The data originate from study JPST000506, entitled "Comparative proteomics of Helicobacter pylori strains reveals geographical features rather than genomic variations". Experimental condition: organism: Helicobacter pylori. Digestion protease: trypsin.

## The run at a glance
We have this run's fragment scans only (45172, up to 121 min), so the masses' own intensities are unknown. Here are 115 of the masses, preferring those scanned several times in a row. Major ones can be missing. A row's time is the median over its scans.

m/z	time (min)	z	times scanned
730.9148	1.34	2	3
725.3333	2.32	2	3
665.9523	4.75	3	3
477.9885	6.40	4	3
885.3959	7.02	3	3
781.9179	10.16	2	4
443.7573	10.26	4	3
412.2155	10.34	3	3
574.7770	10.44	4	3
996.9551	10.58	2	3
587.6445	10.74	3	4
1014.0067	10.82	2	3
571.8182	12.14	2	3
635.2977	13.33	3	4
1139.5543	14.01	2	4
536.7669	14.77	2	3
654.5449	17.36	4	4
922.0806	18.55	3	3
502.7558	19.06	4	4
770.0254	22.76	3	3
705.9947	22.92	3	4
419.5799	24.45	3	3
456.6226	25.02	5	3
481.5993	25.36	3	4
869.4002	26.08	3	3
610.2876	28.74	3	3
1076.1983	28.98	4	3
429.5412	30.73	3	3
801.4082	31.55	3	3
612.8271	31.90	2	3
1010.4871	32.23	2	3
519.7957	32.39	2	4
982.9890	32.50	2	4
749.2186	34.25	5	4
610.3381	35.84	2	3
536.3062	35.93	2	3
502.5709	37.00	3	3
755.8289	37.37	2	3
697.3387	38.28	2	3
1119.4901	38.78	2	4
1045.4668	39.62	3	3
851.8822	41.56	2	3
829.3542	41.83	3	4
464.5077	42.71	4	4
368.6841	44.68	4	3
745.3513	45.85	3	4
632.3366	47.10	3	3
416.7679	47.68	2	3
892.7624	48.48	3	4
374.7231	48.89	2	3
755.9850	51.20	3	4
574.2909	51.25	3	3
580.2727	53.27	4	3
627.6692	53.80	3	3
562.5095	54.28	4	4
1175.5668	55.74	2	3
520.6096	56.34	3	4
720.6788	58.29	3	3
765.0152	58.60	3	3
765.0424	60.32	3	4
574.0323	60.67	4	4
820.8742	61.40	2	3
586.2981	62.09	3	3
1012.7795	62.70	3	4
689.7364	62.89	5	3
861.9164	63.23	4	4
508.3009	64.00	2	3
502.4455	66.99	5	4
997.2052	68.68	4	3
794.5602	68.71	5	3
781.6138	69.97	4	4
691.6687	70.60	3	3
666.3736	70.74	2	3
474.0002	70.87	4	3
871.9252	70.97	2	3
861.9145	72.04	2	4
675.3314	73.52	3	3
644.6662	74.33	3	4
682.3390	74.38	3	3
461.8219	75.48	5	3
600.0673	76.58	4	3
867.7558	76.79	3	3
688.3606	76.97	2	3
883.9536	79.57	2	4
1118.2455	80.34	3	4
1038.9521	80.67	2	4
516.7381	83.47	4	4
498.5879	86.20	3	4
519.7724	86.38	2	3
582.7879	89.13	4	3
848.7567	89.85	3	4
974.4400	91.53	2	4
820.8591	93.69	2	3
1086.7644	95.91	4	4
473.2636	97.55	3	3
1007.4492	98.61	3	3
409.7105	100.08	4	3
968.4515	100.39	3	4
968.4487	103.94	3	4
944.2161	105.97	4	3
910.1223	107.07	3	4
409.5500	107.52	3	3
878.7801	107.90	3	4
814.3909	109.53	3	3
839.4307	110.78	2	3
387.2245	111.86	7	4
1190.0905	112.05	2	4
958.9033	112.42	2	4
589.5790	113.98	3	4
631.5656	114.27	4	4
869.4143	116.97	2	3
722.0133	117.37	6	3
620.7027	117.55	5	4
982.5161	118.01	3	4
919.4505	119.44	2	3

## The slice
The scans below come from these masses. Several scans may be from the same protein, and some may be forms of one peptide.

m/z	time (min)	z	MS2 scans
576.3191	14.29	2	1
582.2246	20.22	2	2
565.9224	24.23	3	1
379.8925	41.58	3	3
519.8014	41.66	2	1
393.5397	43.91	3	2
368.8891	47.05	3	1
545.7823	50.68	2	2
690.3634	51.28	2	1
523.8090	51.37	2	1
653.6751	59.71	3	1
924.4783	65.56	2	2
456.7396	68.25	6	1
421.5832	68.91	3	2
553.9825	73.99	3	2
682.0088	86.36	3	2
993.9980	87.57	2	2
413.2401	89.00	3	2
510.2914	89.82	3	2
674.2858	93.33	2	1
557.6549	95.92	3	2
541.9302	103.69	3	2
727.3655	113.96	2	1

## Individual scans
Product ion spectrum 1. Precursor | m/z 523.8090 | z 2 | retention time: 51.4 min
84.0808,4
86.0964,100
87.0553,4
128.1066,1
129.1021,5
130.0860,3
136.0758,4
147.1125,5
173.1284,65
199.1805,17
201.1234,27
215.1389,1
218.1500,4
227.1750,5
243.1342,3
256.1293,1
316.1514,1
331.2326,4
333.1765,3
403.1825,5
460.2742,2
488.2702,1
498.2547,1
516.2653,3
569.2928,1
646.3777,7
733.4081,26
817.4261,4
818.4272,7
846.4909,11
Proposed peptide: SLISSVELAK
Estimated confidence: 50%
Next best: SLLSSVELAK (prob. 50%)
Protein: Outer membrane efflux protein (HPATCC43504_00042, A0AAD1G2Z6)
Marked peaks for the first candidate:
imm. K-NH3 84.0808
imm. L/I 86.0964
y1-H2O 129.1021
y1-NH3 130.0860
y1 147.1125
a2 173.1284
internal LI-CO 199.1805
b2 201.1234
internal EL-CO 215.1389
y2 218.1500
internal LI 227.1750
internal EL 243.1342
internal SVE 316.1514
y3 331.2326
internal SSVE 403.1825
y4 460.2742
b5 488.2702
y6 646.3777
y7 733.4081
y8 846.4909

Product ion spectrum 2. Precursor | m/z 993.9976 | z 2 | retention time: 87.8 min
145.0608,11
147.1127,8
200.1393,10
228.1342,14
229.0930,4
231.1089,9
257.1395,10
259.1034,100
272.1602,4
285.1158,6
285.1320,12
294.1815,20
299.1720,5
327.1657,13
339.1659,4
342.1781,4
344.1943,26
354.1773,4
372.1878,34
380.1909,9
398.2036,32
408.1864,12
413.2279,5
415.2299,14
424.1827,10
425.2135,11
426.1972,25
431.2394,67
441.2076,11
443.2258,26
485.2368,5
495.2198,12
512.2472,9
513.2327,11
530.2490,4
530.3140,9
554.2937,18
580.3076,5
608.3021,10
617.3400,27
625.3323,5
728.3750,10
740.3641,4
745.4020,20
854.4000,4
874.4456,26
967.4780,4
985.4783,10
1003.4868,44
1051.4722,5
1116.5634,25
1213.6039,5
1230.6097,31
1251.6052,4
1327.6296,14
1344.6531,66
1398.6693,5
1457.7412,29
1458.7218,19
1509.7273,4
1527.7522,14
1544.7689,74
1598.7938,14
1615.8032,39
Proposed peptide: SGNLASLNNLEEQSVHFK
Estimated confidence: 99%
Protein: Hemolysin (F7218_05725, A0A1Q2RUL0)
Marked peaks:
b2 145.0608
y1 147.1127
internal NL-CO 200.1393
internal NL 228.1342
internal NN 229.0930
a3 231.1089
internal HF-CO 257.1395
b3 259.1034
internal LAS 272.1602
internal HF 285.1320
y2 294.1815
internal NLA 299.1720
internal LNN 342.1781
a4 344.1943
b4-H2O 354.1773
b4 372.1878
y3-H2O 413.2279
a5 415.2299
b5-H2O 425.2135
b5-NH3 426.1972
y3 431.2394
b5 443.2258
b6-H2O 512.2472
b6-NH3 513.2327
y4 530.3140
y5 617.3400
b7-H2O 625.3323
y6-NH3 728.3750
b8-NH3 740.3641
y6 745.4020
b9-NH3 854.4000
y7 874.4456
b10-NH3 967.4780
precursor-NH3(2+) 985.4783
y8 1003.4868
y9 1116.5634
y10 1230.6097
y11-NH3 1327.6296
y11 1344.6531
y13-NH3 1527.7522
y13 1544.7689
y14-NH3 1598.7938
y14 1615.8032

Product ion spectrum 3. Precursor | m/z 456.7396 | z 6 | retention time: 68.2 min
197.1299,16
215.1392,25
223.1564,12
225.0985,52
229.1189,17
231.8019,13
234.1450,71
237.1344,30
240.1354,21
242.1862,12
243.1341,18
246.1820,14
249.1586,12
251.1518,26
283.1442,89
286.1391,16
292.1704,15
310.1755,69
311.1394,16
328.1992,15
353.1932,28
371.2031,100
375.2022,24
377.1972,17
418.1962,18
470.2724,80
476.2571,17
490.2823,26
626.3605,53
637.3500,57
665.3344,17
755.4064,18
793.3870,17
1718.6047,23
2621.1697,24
Proposed peptide: no confident match

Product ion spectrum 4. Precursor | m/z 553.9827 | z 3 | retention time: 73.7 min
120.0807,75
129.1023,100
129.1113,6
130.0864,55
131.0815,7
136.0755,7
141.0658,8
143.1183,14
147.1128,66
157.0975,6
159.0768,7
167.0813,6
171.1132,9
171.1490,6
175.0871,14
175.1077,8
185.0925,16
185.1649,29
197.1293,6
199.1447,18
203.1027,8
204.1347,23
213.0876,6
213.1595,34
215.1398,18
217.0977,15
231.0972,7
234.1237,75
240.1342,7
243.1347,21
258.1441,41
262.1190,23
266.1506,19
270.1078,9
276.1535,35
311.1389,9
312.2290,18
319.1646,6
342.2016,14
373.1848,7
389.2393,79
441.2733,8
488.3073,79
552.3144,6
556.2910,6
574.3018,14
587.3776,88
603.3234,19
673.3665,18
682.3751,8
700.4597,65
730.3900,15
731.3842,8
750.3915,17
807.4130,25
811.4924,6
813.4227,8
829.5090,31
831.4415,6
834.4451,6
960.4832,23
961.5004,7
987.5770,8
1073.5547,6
Proposed peptide: NFKPSVGTELVVLEK
Estimated confidence: 99%
Protein: Thioesterase (B0X64_06485, A0A2A6YNU9)
Marked peaks:
imm. F 120.0807
y1-H2O 129.1023
y1-NH3 130.0864
internal GT-CO 131.0815
internal GT-H2O 141.0658
y1 147.1128
internal VG 157.0975
internal GT 159.0768
internal PS-H2O 167.0813
internal VV-CO 171.1490
internal PS 185.0925
internal LV-CO 185.1649
internal VV 199.1447
internal TE-CO 203.1027
internal TE-H2O 213.0876
internal LV 213.1595
internal EL-CO 215.1398
internal TE 231.0972
a2 234.1237
internal EL 243.1347
y2-H2O 258.1441
b2 262.1190
y2 276.1535
internal LVV 312.2290
internal ELV 342.2016
b3-NH3 373.1848
y3 389.2393
internal ELVV 441.2733
y4 488.3073
b5-H2O 556.2910
b5 574.3018
y5 587.3776
b6 673.3665
y6 700.4597
b7 730.3900
b7 M+1 731.3842
y7-H2O 811.4924
b8-H2O 813.4227
y7 829.5090
b8 831.4415
b9 960.4832
b9 M+1 961.5004
y9 987.5770
b10 1073.5547

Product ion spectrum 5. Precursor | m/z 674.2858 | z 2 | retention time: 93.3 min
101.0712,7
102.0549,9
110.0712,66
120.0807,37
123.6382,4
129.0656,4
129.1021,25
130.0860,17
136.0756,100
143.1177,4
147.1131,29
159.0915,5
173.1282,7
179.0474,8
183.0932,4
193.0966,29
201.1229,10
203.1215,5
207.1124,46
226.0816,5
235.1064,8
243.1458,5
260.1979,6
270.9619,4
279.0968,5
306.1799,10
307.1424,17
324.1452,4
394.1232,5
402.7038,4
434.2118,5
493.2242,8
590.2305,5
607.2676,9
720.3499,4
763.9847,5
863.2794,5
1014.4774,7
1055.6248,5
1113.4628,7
Proposed peptide: AYDDYLNWC[+57.0215]K
Estimated confidence: 95%
Protein: Methyltransferase (BB413_02815, A0A2A6XE98)
Marked peaks:
y1-H2O 129.1021
y1-NH3 130.0860
imm. Y 136.0756
y1 147.1131
imm. W 159.0915
a2 207.1124
b2 235.1064
internal YD 279.0968
y2 307.1424
internal YDD 394.1232
y3 493.2242
y4-NH3 590.2305
y4 607.2676
y5 720.3499
y8 1113.4628

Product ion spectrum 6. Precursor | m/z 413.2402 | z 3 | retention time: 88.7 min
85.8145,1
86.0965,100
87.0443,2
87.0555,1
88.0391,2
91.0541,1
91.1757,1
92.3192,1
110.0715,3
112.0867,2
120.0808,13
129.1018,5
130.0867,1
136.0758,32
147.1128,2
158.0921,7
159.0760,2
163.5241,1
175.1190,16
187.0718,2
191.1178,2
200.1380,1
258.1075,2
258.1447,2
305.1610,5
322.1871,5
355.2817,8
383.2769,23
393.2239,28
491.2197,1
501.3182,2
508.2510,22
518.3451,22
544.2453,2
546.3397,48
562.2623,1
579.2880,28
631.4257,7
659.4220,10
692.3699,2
Proposed peptide: RLLYIADAFR
Estimated confidence: 99%
Protein: Carbamoyl phosphate synthase large chain (carB, O25577)
Marked peaks:
imm. L/I 86.0965
imm. D 88.0391
imm. R-NH3 112.0867
imm. F 120.0808
imm. Y 136.0758
y1-NH3 158.0921
internal AD-CO 159.0760
y1 175.1190
internal AD 187.0718
internal ADA 258.1075
y2-NH3 305.1610
y2 322.1871
a3 355.2817
b3 383.2769
y3 393.2239
y4-NH3 491.2197
y4 508.2510
a4 518.3451
b4 546.3397
y5-NH3 562.2623
y5 579.2880
a5 631.4257
b5 659.4220
y6 692.3699

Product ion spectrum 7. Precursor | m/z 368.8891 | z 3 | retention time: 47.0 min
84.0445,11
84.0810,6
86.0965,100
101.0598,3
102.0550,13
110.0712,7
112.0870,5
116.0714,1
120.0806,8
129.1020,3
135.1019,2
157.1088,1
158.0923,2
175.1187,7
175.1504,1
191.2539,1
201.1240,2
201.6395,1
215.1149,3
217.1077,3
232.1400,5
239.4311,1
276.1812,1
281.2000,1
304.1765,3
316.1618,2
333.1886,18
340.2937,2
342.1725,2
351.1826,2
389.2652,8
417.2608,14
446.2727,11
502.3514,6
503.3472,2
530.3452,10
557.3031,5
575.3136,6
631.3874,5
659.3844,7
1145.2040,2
Proposed peptide: RFILEITGR
Estimated confidence: 99%
Protein: Pyrroline-5-carboxylate reductase (proC, O25773)
Marked peaks:
imm. E-H2O 84.0445
imm. L/I 86.0965
imm. E 102.0550
imm. R-NH3 112.0870
imm. F 120.0806
y1-H2O 157.1088
y1-NH3 158.0923
y1 175.1187
y2-NH3 215.1149
y2 232.1400
a2 276.1812
b2 304.1765
y3-NH3 316.1618
y3 333.1886
a3 389.2652
b3 417.2608
y4 446.2727
a4 502.3514
a4 M+1 503.3472
b4 530.3452
y5-H2O 557.3031
y5 575.3136
a5 631.3874
b5 659.3844

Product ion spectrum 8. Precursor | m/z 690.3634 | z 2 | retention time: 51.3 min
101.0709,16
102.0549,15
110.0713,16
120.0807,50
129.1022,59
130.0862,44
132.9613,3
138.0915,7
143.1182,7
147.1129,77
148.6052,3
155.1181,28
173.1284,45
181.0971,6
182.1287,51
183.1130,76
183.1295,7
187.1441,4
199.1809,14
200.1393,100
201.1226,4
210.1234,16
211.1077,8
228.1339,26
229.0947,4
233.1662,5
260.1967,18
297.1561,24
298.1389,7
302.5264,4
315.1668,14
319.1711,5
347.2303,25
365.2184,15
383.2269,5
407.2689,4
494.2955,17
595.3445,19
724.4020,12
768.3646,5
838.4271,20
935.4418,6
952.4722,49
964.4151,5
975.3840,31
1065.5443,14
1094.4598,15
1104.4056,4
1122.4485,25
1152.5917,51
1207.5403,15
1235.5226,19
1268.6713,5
Proposed peptide: QVSINNETFSLK
Estimated confidence: 99%
Protein: DnaJ domain-containing protein (HGK51_02150, A0ABD7CBY8)
Marked peaks:
a1 101.0709
imm. E 102.0549
imm. F 120.0807
y1-H2O 129.1022
y1-NH3 130.0862
y1 147.1129
internal SI-CO 173.1284
internal SI-H2O 183.1130
a2 200.1393
internal SI 201.1226
b2-H2O 210.1234
b2-NH3 211.1077
b2 228.1339
internal NN 229.0947
y2 260.1967
b3-H2O 297.1561
b3-NH3 298.1389
b3 315.1668
y3 347.2303
y4 494.2955
y5 595.3445
y7 838.4271
y8-NH3 935.4418
y8 952.4722
y9 1065.5443
y10 1152.5917

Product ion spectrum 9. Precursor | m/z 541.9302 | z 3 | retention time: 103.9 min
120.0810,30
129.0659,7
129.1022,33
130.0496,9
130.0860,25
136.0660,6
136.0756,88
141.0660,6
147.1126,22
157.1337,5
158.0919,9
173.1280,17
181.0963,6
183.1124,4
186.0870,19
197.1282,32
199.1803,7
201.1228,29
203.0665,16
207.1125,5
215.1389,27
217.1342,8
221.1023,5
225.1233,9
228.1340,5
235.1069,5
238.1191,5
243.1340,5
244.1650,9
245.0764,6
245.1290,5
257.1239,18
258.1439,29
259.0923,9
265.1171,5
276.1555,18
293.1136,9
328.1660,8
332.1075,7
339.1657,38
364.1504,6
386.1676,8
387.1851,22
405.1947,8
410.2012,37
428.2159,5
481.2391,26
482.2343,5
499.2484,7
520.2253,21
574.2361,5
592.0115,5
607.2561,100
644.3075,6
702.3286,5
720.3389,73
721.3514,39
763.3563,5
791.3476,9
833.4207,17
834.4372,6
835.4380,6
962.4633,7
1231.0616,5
Proposed peptide: EINAAYEILSDEEK
Estimated confidence: 99%
Protein: DnaJ domain-containing protein (HGK51_02150, A0ABD7CBY8)
Marked peaks:
y1-H2O 129.1022
y1-NH3 130.0860
imm. Y 136.0756
y1 147.1126
internal NA-CO 158.0919
internal LS-CO 173.1280
internal LS-H2O 183.1124
internal NA 186.0870
internal LS 201.1228
internal SD 203.0665
internal AY-CO 207.1125
a2 215.1389
b2-H2O 225.1233
internal IN 228.1340
internal AY 235.1069
b2 243.1340
internal DE 245.0764
internal NAA 257.1239
y2-H2O 258.1439
internal EE 259.0923
internal YE-CO 265.1171
y2 276.1555
internal YE 293.1136
internal SDE 332.1075
b3-H2O 339.1657
internal AYE 364.1504
y3-H2O 387.1851
y3 405.1947
b4-H2O 410.2012
b4 428.2159
b5-H2O 481.2391
b5-H2O M+1 482.2343
b5 499.2484
y4 520.2253
y5 607.2561
b6-H2O 644.3075
y6-H2O 702.3286
y6 720.3389
y6 M+1 721.3514
a7 763.3563
b7 791.3476
y7 833.4207
y7 M+1 834.4372
y7 M+2 835.4380
y8 962.4633

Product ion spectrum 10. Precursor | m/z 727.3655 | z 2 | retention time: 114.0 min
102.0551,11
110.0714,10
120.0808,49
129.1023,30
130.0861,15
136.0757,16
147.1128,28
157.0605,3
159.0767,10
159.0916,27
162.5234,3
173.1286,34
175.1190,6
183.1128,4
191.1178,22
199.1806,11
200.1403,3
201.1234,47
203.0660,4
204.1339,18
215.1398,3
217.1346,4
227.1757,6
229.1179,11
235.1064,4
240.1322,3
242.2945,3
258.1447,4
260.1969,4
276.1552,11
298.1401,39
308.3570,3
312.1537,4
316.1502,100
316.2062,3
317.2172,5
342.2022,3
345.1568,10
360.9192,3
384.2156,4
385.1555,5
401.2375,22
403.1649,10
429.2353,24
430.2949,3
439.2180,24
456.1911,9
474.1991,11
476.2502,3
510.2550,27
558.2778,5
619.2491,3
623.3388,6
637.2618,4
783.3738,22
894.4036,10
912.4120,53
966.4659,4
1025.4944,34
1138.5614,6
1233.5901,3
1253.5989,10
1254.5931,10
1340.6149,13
Proposed peptide: ISDLIEC[+57.0215]IAYEK
Estimated confidence: 99%
Protein: Transcription termination/antitermination protein NusA (nusA, Q9ZJA6)
Marked peaks:
imm. E 102.0551
y1-H2O 129.1023
y1-NH3 130.0861
imm. Y 136.0757
y1 147.1128
a2 173.1286
b2-H2O 183.1128
internal LI-CO 199.1806
b2 201.1234
internal SD 203.0660
internal LI 227.1757
internal DL 229.1179
internal AY 235.1064
y2-H2O 258.1447
y2 276.1552
b3-H2O 298.1401
b3 316.1502
internal DLI 342.2022
internal C[+57.0215]IA 345.1568
internal IEC[+57.0215]-H2O 385.1555
a4 401.2375
internal IEC[+57.0215] 403.1649
b4 429.2353
y3 439.2180
internal EC[+57.0215]IA 474.1991
y4 510.2550
y5 623.3388
y6 783.3738
y7-H2O 894.4036
y7 912.4120
y8 1025.4944
y10 1253.5989
y10 M+1 1254.5931

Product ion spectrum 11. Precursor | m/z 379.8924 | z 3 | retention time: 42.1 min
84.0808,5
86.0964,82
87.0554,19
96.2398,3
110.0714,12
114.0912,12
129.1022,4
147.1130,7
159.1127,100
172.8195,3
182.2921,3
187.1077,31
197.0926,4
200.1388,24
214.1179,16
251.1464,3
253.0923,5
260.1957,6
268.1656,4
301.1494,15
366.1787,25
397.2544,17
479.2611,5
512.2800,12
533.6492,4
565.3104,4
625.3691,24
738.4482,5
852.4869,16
Proposed peptide: VSVNILDHIK
Estimated confidence: 99%
Protein: Ribosome-recycling factor (frr, Q9ZJX1)
Marked peaks:
imm. K-NH3 84.0808
imm. L/I 86.0964
imm. N 87.0554
imm. H 110.0714
y1-H2O 129.1022
y1 147.1130
a2 159.1127
b2 187.1077
internal VN 214.1179
internal HI 251.1464
internal DH 253.0923
y2 260.1957
b3-H2O 268.1656
internal SVN 301.1494
internal LDH 366.1787
y3 397.2544
internal ILDH 479.2611
y4 512.2800
y5 625.3691
y6 738.4482
y7 852.4869

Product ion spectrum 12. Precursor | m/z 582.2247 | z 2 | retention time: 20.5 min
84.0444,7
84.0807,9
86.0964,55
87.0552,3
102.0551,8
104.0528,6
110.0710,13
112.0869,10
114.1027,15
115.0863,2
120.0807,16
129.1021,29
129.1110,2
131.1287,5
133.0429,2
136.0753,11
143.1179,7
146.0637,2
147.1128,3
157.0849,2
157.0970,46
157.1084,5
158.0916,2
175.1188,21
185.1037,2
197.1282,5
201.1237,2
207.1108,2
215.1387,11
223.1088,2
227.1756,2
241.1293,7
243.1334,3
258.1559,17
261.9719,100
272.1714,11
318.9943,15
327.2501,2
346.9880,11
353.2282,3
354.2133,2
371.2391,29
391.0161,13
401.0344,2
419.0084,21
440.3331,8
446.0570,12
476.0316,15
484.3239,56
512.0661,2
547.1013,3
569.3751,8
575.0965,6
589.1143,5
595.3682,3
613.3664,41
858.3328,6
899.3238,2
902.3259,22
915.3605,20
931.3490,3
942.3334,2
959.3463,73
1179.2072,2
Proposed peptide: unidentified

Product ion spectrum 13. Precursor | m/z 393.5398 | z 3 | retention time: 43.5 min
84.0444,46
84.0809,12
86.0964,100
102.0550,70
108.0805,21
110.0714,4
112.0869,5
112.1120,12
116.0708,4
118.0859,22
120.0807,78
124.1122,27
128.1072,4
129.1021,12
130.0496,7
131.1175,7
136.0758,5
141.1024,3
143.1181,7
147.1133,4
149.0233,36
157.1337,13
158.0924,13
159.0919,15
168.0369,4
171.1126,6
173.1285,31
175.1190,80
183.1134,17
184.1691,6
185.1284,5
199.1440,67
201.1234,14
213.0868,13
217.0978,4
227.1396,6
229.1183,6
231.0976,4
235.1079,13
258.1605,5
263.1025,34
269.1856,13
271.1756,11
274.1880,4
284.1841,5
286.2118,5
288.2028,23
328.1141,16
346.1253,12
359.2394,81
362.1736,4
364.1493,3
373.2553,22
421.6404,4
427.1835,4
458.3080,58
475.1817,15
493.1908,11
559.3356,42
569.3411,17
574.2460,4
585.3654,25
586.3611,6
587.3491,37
Proposed peptide: FDETVEVALR
Estimated confidence: 99%
Protein: Large ribosomal subunit protein uL1 (rplA, P56029)
Marked peaks:
imm. E-H2O 84.0444
imm. L/I 86.0964
imm. E 102.0550
imm. R-NH3 112.0869
imm. F 120.0807
internal VA-CO 143.1181
internal AL-CO 157.1337
y1-NH3 158.0924
internal VA 171.1126
internal TV-CO 173.1285
y1 175.1190
internal TV-H2O 183.1134
internal AL 185.1284
internal TV 201.1234
internal ET-H2O 213.0868
internal VE 229.1183
internal ET 231.0976
a2 235.1079
b2 263.1025
y2-NH3 271.1756
y2 288.2028
internal DET-H2O 328.1141
internal DET 346.1253
y3 359.2394
a3 364.1493
y4 458.3080
b4-H2O 475.1817
b4 493.1908
y5-H2O 569.3411
b5-H2O 574.2460
y5 587.3491

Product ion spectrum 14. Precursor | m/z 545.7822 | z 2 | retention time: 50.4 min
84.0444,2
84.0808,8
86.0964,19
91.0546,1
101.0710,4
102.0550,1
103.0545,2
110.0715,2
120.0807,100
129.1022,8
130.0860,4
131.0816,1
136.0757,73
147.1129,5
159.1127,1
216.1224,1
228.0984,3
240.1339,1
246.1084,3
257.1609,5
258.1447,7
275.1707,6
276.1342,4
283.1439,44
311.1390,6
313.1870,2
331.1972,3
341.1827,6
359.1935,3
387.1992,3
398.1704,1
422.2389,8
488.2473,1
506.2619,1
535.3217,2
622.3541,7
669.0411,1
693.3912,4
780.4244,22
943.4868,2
Proposed peptide: FYSASLFQK
Estimated confidence: 99%
Protein: Nicotinate phosphoribosyltransferase (BIZ48_04170, A0A1Q9J9U5)
Marked peaks:
imm. Q-NH3 84.0444
imm. K-NH3 84.0808
imm. L/I 86.0964
imm. Q 101.0710
imm. F 120.0807
y1-H2O 129.1022
y1-NH3 130.0860
imm. Y 136.0757
y1 147.1129
internal SAS-H2O 228.0984
internal SAS 246.1084
y2-H2O 257.1609
y2-NH3 258.1447
y2 275.1707
internal FQ 276.1342
a2 283.1439
b2 311.1390
internal SASL 359.1935
b3 398.1704
y3 422.2389
y4 535.3217
y5 622.3541
y6 693.3912
y7 780.4244
y8 943.4868

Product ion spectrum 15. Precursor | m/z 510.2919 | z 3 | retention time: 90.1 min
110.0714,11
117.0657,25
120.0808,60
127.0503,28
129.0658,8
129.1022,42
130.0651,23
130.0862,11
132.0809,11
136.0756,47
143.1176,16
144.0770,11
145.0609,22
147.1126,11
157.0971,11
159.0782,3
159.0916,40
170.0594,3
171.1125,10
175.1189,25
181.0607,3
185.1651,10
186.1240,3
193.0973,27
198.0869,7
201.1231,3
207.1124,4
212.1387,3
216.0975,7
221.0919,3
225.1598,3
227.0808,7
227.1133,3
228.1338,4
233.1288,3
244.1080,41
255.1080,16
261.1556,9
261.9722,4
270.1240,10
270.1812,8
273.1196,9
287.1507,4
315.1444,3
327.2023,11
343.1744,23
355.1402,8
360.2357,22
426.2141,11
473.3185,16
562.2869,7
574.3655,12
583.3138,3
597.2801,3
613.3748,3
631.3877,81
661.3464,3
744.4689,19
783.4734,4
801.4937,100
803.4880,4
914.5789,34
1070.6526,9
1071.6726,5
Proposed peptide: GSQWGVIGLGTIGKR
Estimated confidence: 99%
Protein: 2-hydroxyacid dehydrogenase (HPATCC43504_00292, A0AAD1DA17)
Marked peaks:
a2 117.0657
b2-H2O 127.0503
internal GV-CO 129.1022
internal IG-CO 143.1176
b2 145.0609
internal GV 157.0971
internal GT 159.0782
imm. W 159.0916
internal IG 171.1125
y1 175.1189
internal GK 186.1240
internal SQ-H2O 198.0869
internal SQ 216.0975
internal GLG 228.1338
internal WG 244.1080
b3-H2O 255.1080
internal GVI 270.1812
b3 273.1196
internal QW-CO 287.1507
internal QW 315.1444
internal GVIG 327.2023
internal WGV 343.1744
y3 360.2357
y4 473.3185
y5 574.3655
b6-H2O 597.2801
y6-H2O 613.3748
y6 631.3877
y7 744.4689
y8 801.4937
y9 914.5789

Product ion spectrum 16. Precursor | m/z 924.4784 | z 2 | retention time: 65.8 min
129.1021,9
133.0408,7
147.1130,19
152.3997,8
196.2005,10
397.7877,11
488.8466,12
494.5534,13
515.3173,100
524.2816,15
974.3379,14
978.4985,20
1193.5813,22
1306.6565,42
Proposed peptide: VGGNTLLSQANYDPSAIK
Estimated confidence: 90%
Protein: Outer membrane beta-barrel protein (HGK51_03535, A0ABD7CC35)
Marked peaks:
a2 129.1021
y1 147.1130
y5 515.3173
b6-H2O 524.2816
y9 978.4985
y11 1193.5813
y12 1306.6565

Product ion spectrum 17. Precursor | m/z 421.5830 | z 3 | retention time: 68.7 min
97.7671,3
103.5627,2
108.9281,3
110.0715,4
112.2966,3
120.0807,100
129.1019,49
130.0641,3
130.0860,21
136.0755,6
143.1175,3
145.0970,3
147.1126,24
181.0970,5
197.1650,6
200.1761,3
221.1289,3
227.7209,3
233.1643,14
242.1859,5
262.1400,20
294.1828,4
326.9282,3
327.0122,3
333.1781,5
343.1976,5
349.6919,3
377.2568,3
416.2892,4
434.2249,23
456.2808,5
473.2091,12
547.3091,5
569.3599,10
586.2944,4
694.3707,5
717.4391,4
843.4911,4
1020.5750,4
Proposed peptide: KVDIIFITADK
Estimated confidence: 99%
Protein: ATP synthase gamma chain (atpG, P56082)
Marked peaks:
imm. F 120.0807
y1-H2O 129.1019
y1-NH3 130.0860
y1 147.1126
a2 200.1761
y2 262.1400
y3 333.1781
b3 343.1976
y4 434.2249
b4 456.2808
y5 547.3091
b5 569.3599
y6 694.3707

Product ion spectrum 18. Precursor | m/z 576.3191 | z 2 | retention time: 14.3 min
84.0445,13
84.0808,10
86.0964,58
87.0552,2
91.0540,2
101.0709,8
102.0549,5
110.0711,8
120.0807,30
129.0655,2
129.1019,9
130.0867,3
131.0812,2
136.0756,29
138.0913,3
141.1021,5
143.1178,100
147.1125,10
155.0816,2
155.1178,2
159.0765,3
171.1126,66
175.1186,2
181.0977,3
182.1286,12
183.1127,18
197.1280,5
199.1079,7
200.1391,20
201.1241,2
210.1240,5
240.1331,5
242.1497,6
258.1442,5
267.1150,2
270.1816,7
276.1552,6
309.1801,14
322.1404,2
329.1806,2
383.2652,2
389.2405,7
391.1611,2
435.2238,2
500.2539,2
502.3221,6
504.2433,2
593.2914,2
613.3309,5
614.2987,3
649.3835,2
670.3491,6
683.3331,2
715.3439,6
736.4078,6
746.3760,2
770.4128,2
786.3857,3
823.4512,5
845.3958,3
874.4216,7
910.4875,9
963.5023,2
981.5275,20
Proposed peptide: AVASSSFLIEK
Estimated confidence: 99%
Protein: Ribosomal RNA small subunit methyltransferase G (rsmG, O25703)
Marked peaks:
imm. E-H2O 84.0445
imm. K-NH3 84.0808
imm. L/I 86.0964
imm. E 102.0549
imm. F 120.0807
y1-H2O 129.1019
y1-NH3 130.0867
internal AS-CO 131.0812
a2 143.1178
y1 147.1125
internal AS 159.0765
b2 171.1126
b3 242.1497
y2-H2O 258.1442
y2 276.1552
internal SSF 322.1404
b4 329.1806
y3 389.2405
internal SSFL 435.2238
y4 502.3221
y5 649.3835
y7 823.4512
y8 910.4875
y9-H2O 963.5023
y9 981.5275

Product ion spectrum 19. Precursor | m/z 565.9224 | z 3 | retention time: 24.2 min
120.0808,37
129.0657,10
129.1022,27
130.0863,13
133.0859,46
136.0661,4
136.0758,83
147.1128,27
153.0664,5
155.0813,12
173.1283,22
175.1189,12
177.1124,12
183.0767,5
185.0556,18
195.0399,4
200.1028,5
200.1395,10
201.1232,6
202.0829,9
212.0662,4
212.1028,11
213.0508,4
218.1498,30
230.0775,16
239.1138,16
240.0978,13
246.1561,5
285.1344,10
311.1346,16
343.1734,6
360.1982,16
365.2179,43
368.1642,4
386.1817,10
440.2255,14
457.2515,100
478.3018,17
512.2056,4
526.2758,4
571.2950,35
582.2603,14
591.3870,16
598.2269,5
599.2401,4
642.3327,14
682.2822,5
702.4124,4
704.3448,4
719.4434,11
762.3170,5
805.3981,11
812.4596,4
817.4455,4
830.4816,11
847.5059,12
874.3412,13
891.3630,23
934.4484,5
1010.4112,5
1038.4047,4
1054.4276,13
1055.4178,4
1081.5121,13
Proposed peptide: DNFTHFEYANPNAR
Estimated confidence: 99%
Protein: ABC transporter substrate-binding protein (F7218_03890, A0A7K1P0M4)
Marked peaks:
imm. F 120.0808
imm. Y 136.0758
y1 175.1189
a2 202.0829
b2-H2O 212.0662
internal NP 212.1028
b2-NH3 213.0508
b2 230.0775
internal TH 239.1138
y2 246.1561
internal HF 285.1344
y3-NH3 343.1734
y3 360.1982
internal FTH 386.1817
y4-NH3 440.2255
y4 457.2515
y5 571.2950
b5-NH3 598.2269
y6 642.3327
b6 762.3170
y7 805.3981
b7-NH3 874.3412
b7 891.3630
b8 1054.4276
b8 M+1 1055.4178
y9 1081.5121

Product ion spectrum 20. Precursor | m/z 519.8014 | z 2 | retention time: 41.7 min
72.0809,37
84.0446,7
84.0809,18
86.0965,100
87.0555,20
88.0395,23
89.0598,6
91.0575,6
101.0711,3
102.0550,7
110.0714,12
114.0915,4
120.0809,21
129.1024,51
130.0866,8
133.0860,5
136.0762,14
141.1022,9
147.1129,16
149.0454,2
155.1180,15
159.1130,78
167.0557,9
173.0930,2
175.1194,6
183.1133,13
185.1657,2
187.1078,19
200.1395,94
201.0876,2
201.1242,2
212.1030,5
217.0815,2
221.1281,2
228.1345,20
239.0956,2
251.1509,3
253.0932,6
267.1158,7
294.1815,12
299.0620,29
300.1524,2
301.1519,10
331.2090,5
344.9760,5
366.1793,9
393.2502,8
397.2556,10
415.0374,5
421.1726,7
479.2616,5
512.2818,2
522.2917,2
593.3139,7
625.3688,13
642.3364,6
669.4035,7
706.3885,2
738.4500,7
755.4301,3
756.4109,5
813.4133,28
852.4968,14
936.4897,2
Against scan 11, the neutral mass is about 99.07 Da lighter. Shared peaks include scan 11's y1, y3, y4, y5, y6 and y7.
Proposed peptide: SVNILDHIK
Estimated confidence: 99%
Protein: Ribosome-recycling factor (frr, Q9ZJX1)
Marked peaks:
imm. V 72.0809
imm. K-NH3 84.0809
imm. L/I 86.0965
imm. N 87.0555
imm. D 88.0395
imm. H 110.0714
y1-H2O 129.1024
y1-NH3 130.0866
y1 147.1129
a2 159.1130
b2 187.1078
b3 301.1519
internal LDH 366.1793
y3 397.2556
internal ILDH 479.2616
y4 512.2818
y5 625.3688
b6 642.3364
y6 738.4500
y7 852.4968

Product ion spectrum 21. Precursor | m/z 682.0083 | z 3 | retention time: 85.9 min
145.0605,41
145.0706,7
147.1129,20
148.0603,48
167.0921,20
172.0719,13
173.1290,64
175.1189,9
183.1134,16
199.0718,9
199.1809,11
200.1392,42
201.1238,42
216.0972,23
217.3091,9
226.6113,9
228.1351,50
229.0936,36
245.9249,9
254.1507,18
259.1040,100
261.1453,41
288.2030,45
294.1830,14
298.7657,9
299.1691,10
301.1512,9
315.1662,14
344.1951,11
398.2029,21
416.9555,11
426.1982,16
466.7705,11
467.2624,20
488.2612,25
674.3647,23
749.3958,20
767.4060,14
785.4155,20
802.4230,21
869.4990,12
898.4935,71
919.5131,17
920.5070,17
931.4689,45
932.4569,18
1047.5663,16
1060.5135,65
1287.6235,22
Relative to scan 2, this peptide measures about 57.02 Da heavier. Recurring here: that scan's b2, b3, y1 and y2. Moved by the same mass: that scan's y3 to 488.2612, y5 to 674.3647, y6 to 802.4230, y7 to 931.4689, y8 to 1060.5135.
Proposed peptide: SGNLASLNNLEEQSVH[+57.0215]FK
Estimated confidence: 90%
Protein: Hemolysin (F7218_05725, A0A1Q2RUL0)
Marked peaks:
b2 145.0605
y1 147.1129
b3 259.1040
y2 294.1830
internal NLA 299.1691
internal SLN 315.1662
b5-NH3 426.1982
y3 488.2612
y5 674.3647
y6 802.4230
y7 931.4689
y7 M+1 932.4569
y8 1060.5135
y10 1287.6235

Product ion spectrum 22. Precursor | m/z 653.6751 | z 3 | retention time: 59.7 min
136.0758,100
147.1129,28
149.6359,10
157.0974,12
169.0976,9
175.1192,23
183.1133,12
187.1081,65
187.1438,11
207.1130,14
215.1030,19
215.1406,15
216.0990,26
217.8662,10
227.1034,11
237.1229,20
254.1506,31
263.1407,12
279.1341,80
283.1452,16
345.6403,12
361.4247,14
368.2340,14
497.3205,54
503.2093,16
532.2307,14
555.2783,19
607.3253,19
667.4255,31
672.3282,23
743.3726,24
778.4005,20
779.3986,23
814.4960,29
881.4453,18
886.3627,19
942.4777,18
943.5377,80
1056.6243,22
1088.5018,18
Proposed peptide: RLVQLGFELC[+57.0215]ATEGTHK
Estimated confidence: 99%
Protein: Carbamoyl phosphate synthase large chain (carB, O25577)
Marked peaks:
y1 147.1129
b4 497.3205
b6 667.4255
y6 672.3282
y7 743.3726
b14-NH3(2+) 779.3986
b7 814.4960
b8 943.5377
b9 1056.6243

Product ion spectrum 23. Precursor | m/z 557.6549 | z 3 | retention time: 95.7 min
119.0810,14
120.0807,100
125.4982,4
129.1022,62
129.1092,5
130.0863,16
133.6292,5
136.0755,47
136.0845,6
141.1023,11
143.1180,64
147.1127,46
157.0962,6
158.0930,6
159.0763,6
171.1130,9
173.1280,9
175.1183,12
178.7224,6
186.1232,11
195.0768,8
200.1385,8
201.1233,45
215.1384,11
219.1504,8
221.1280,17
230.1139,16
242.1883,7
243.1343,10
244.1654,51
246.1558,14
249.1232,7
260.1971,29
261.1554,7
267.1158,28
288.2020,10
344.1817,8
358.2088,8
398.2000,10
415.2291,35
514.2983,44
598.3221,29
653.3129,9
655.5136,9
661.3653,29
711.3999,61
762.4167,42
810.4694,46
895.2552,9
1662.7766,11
Proposed peptide: [+57.0215]-KLSPDLVVTFVGNPK
Estimated confidence: 45%
Next best: KLSPD[+57.0215]LVVTFVGNPK (prob. 15%); K[+57.0215]LSPDLVVTFVGNPK (prob. 5%)
Protein: Iron ABC transporter substrate-binding protein (AA973_06430, A0A1A9HCY4), if the peptide is right
Marked peaks for the first candidate:
imm. F 120.0807
y1-H2O 129.1022
y1-NH3 130.0863
b2-H2O(2+) 141.1023
y1 147.1127
internal VG 157.0962
internal LS-CO 173.1280
b1 186.1232
internal LS 201.1233
internal TF-CO 221.1280
y2 244.1654
internal TF 249.1232
y3 358.2088
y4-NH3 398.2000
y4 415.2291
y5 514.2983
b5 598.3221
y6 661.3653
b6 711.3999
y7 762.4167
b7 810.4694

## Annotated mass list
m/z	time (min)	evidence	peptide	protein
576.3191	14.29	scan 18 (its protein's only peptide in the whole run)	AVASSSFLIEK	rsmG (rests on one peptide)
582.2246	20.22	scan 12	unknown	-
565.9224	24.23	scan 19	DNFTHFEYANPNAR	ABC transporter substrate-binding protein (A0A7K1P0M4)
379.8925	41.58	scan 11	VSVNILDHIK	frr
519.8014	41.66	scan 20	SVNILDHIK	frr
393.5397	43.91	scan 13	FDETVEVALR	rplA
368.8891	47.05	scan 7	RFILEITGR	proC
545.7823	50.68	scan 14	FYSASLFQK	Nicotinate phosphoribosyltransferase (A0A1Q9J9U5)
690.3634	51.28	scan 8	QVSINNETFSLK	DnaJ domain-containing protein (A0ABD7CBY8)
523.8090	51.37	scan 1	SLISSVELAK (I or L uncertain)	Outer membrane efflux protein (A0AAD1G2Z6)
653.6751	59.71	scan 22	RLVQLGFELC[+57.0215]ATEGTHK	carB
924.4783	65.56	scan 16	VGGNTLLSQANYDPSAIK	Outer membrane beta-barrel protein (A0ABD7CC35)
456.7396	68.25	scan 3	unknown	-
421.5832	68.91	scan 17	KVDIIFITADK	atpG
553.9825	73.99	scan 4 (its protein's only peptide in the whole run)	NFKPSVGTELVVLEK	Thioesterase (A0A2A6YNU9) (rests on one peptide)
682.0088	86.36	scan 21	SGNLASLNNLEEQSVH[+57.0215]FK	Hemolysin (A0A1Q2RUL0)
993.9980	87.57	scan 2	SGNLASLNNLEEQSVHFK	Hemolysin (A0A1Q2RUL0)
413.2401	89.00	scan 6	RLLYIADAFR	carB
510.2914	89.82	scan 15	GSQWGVIGLGTIGKR	2-hydroxyacid dehydrogenase (A0AAD1DA17)
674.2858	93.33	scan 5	AYDDYLNWC[+57.0215]K	Methyltransferase (A0A2A6XE98)
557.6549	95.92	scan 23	[+57.0215]-KLSPDLVVTFVGNPK (only a guess)	Iron ABC transporter substrate-binding protein (A0A1A9HCY4), if the peptide is right
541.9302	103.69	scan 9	EINAAYEILSDEEK	DnaJ domain-containing protein (A0ABD7CBY8)
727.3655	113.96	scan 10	ISDLIEC[+57.0215]IAYEK	nusA

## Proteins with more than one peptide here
- Scans 6 and 22: 2 peptides of Carbamoyl phosphate synthase large chain (carB, O25577). These scans cover residues 426-435 and 978-994 of its 1085 residues.
- Scans 8 and 9: 2 peptides of DnaJ domain-containing protein (HGK51_02150, A0ABD7CBY8). These scans cover residues 47-60 and 147-158 of its 288 residues.
- Scans 11 and 20: 2 peptides of Ribosome-recycling factor (frr, Q9ZJX1). These scans cover residues 32-41 of its 185 residues.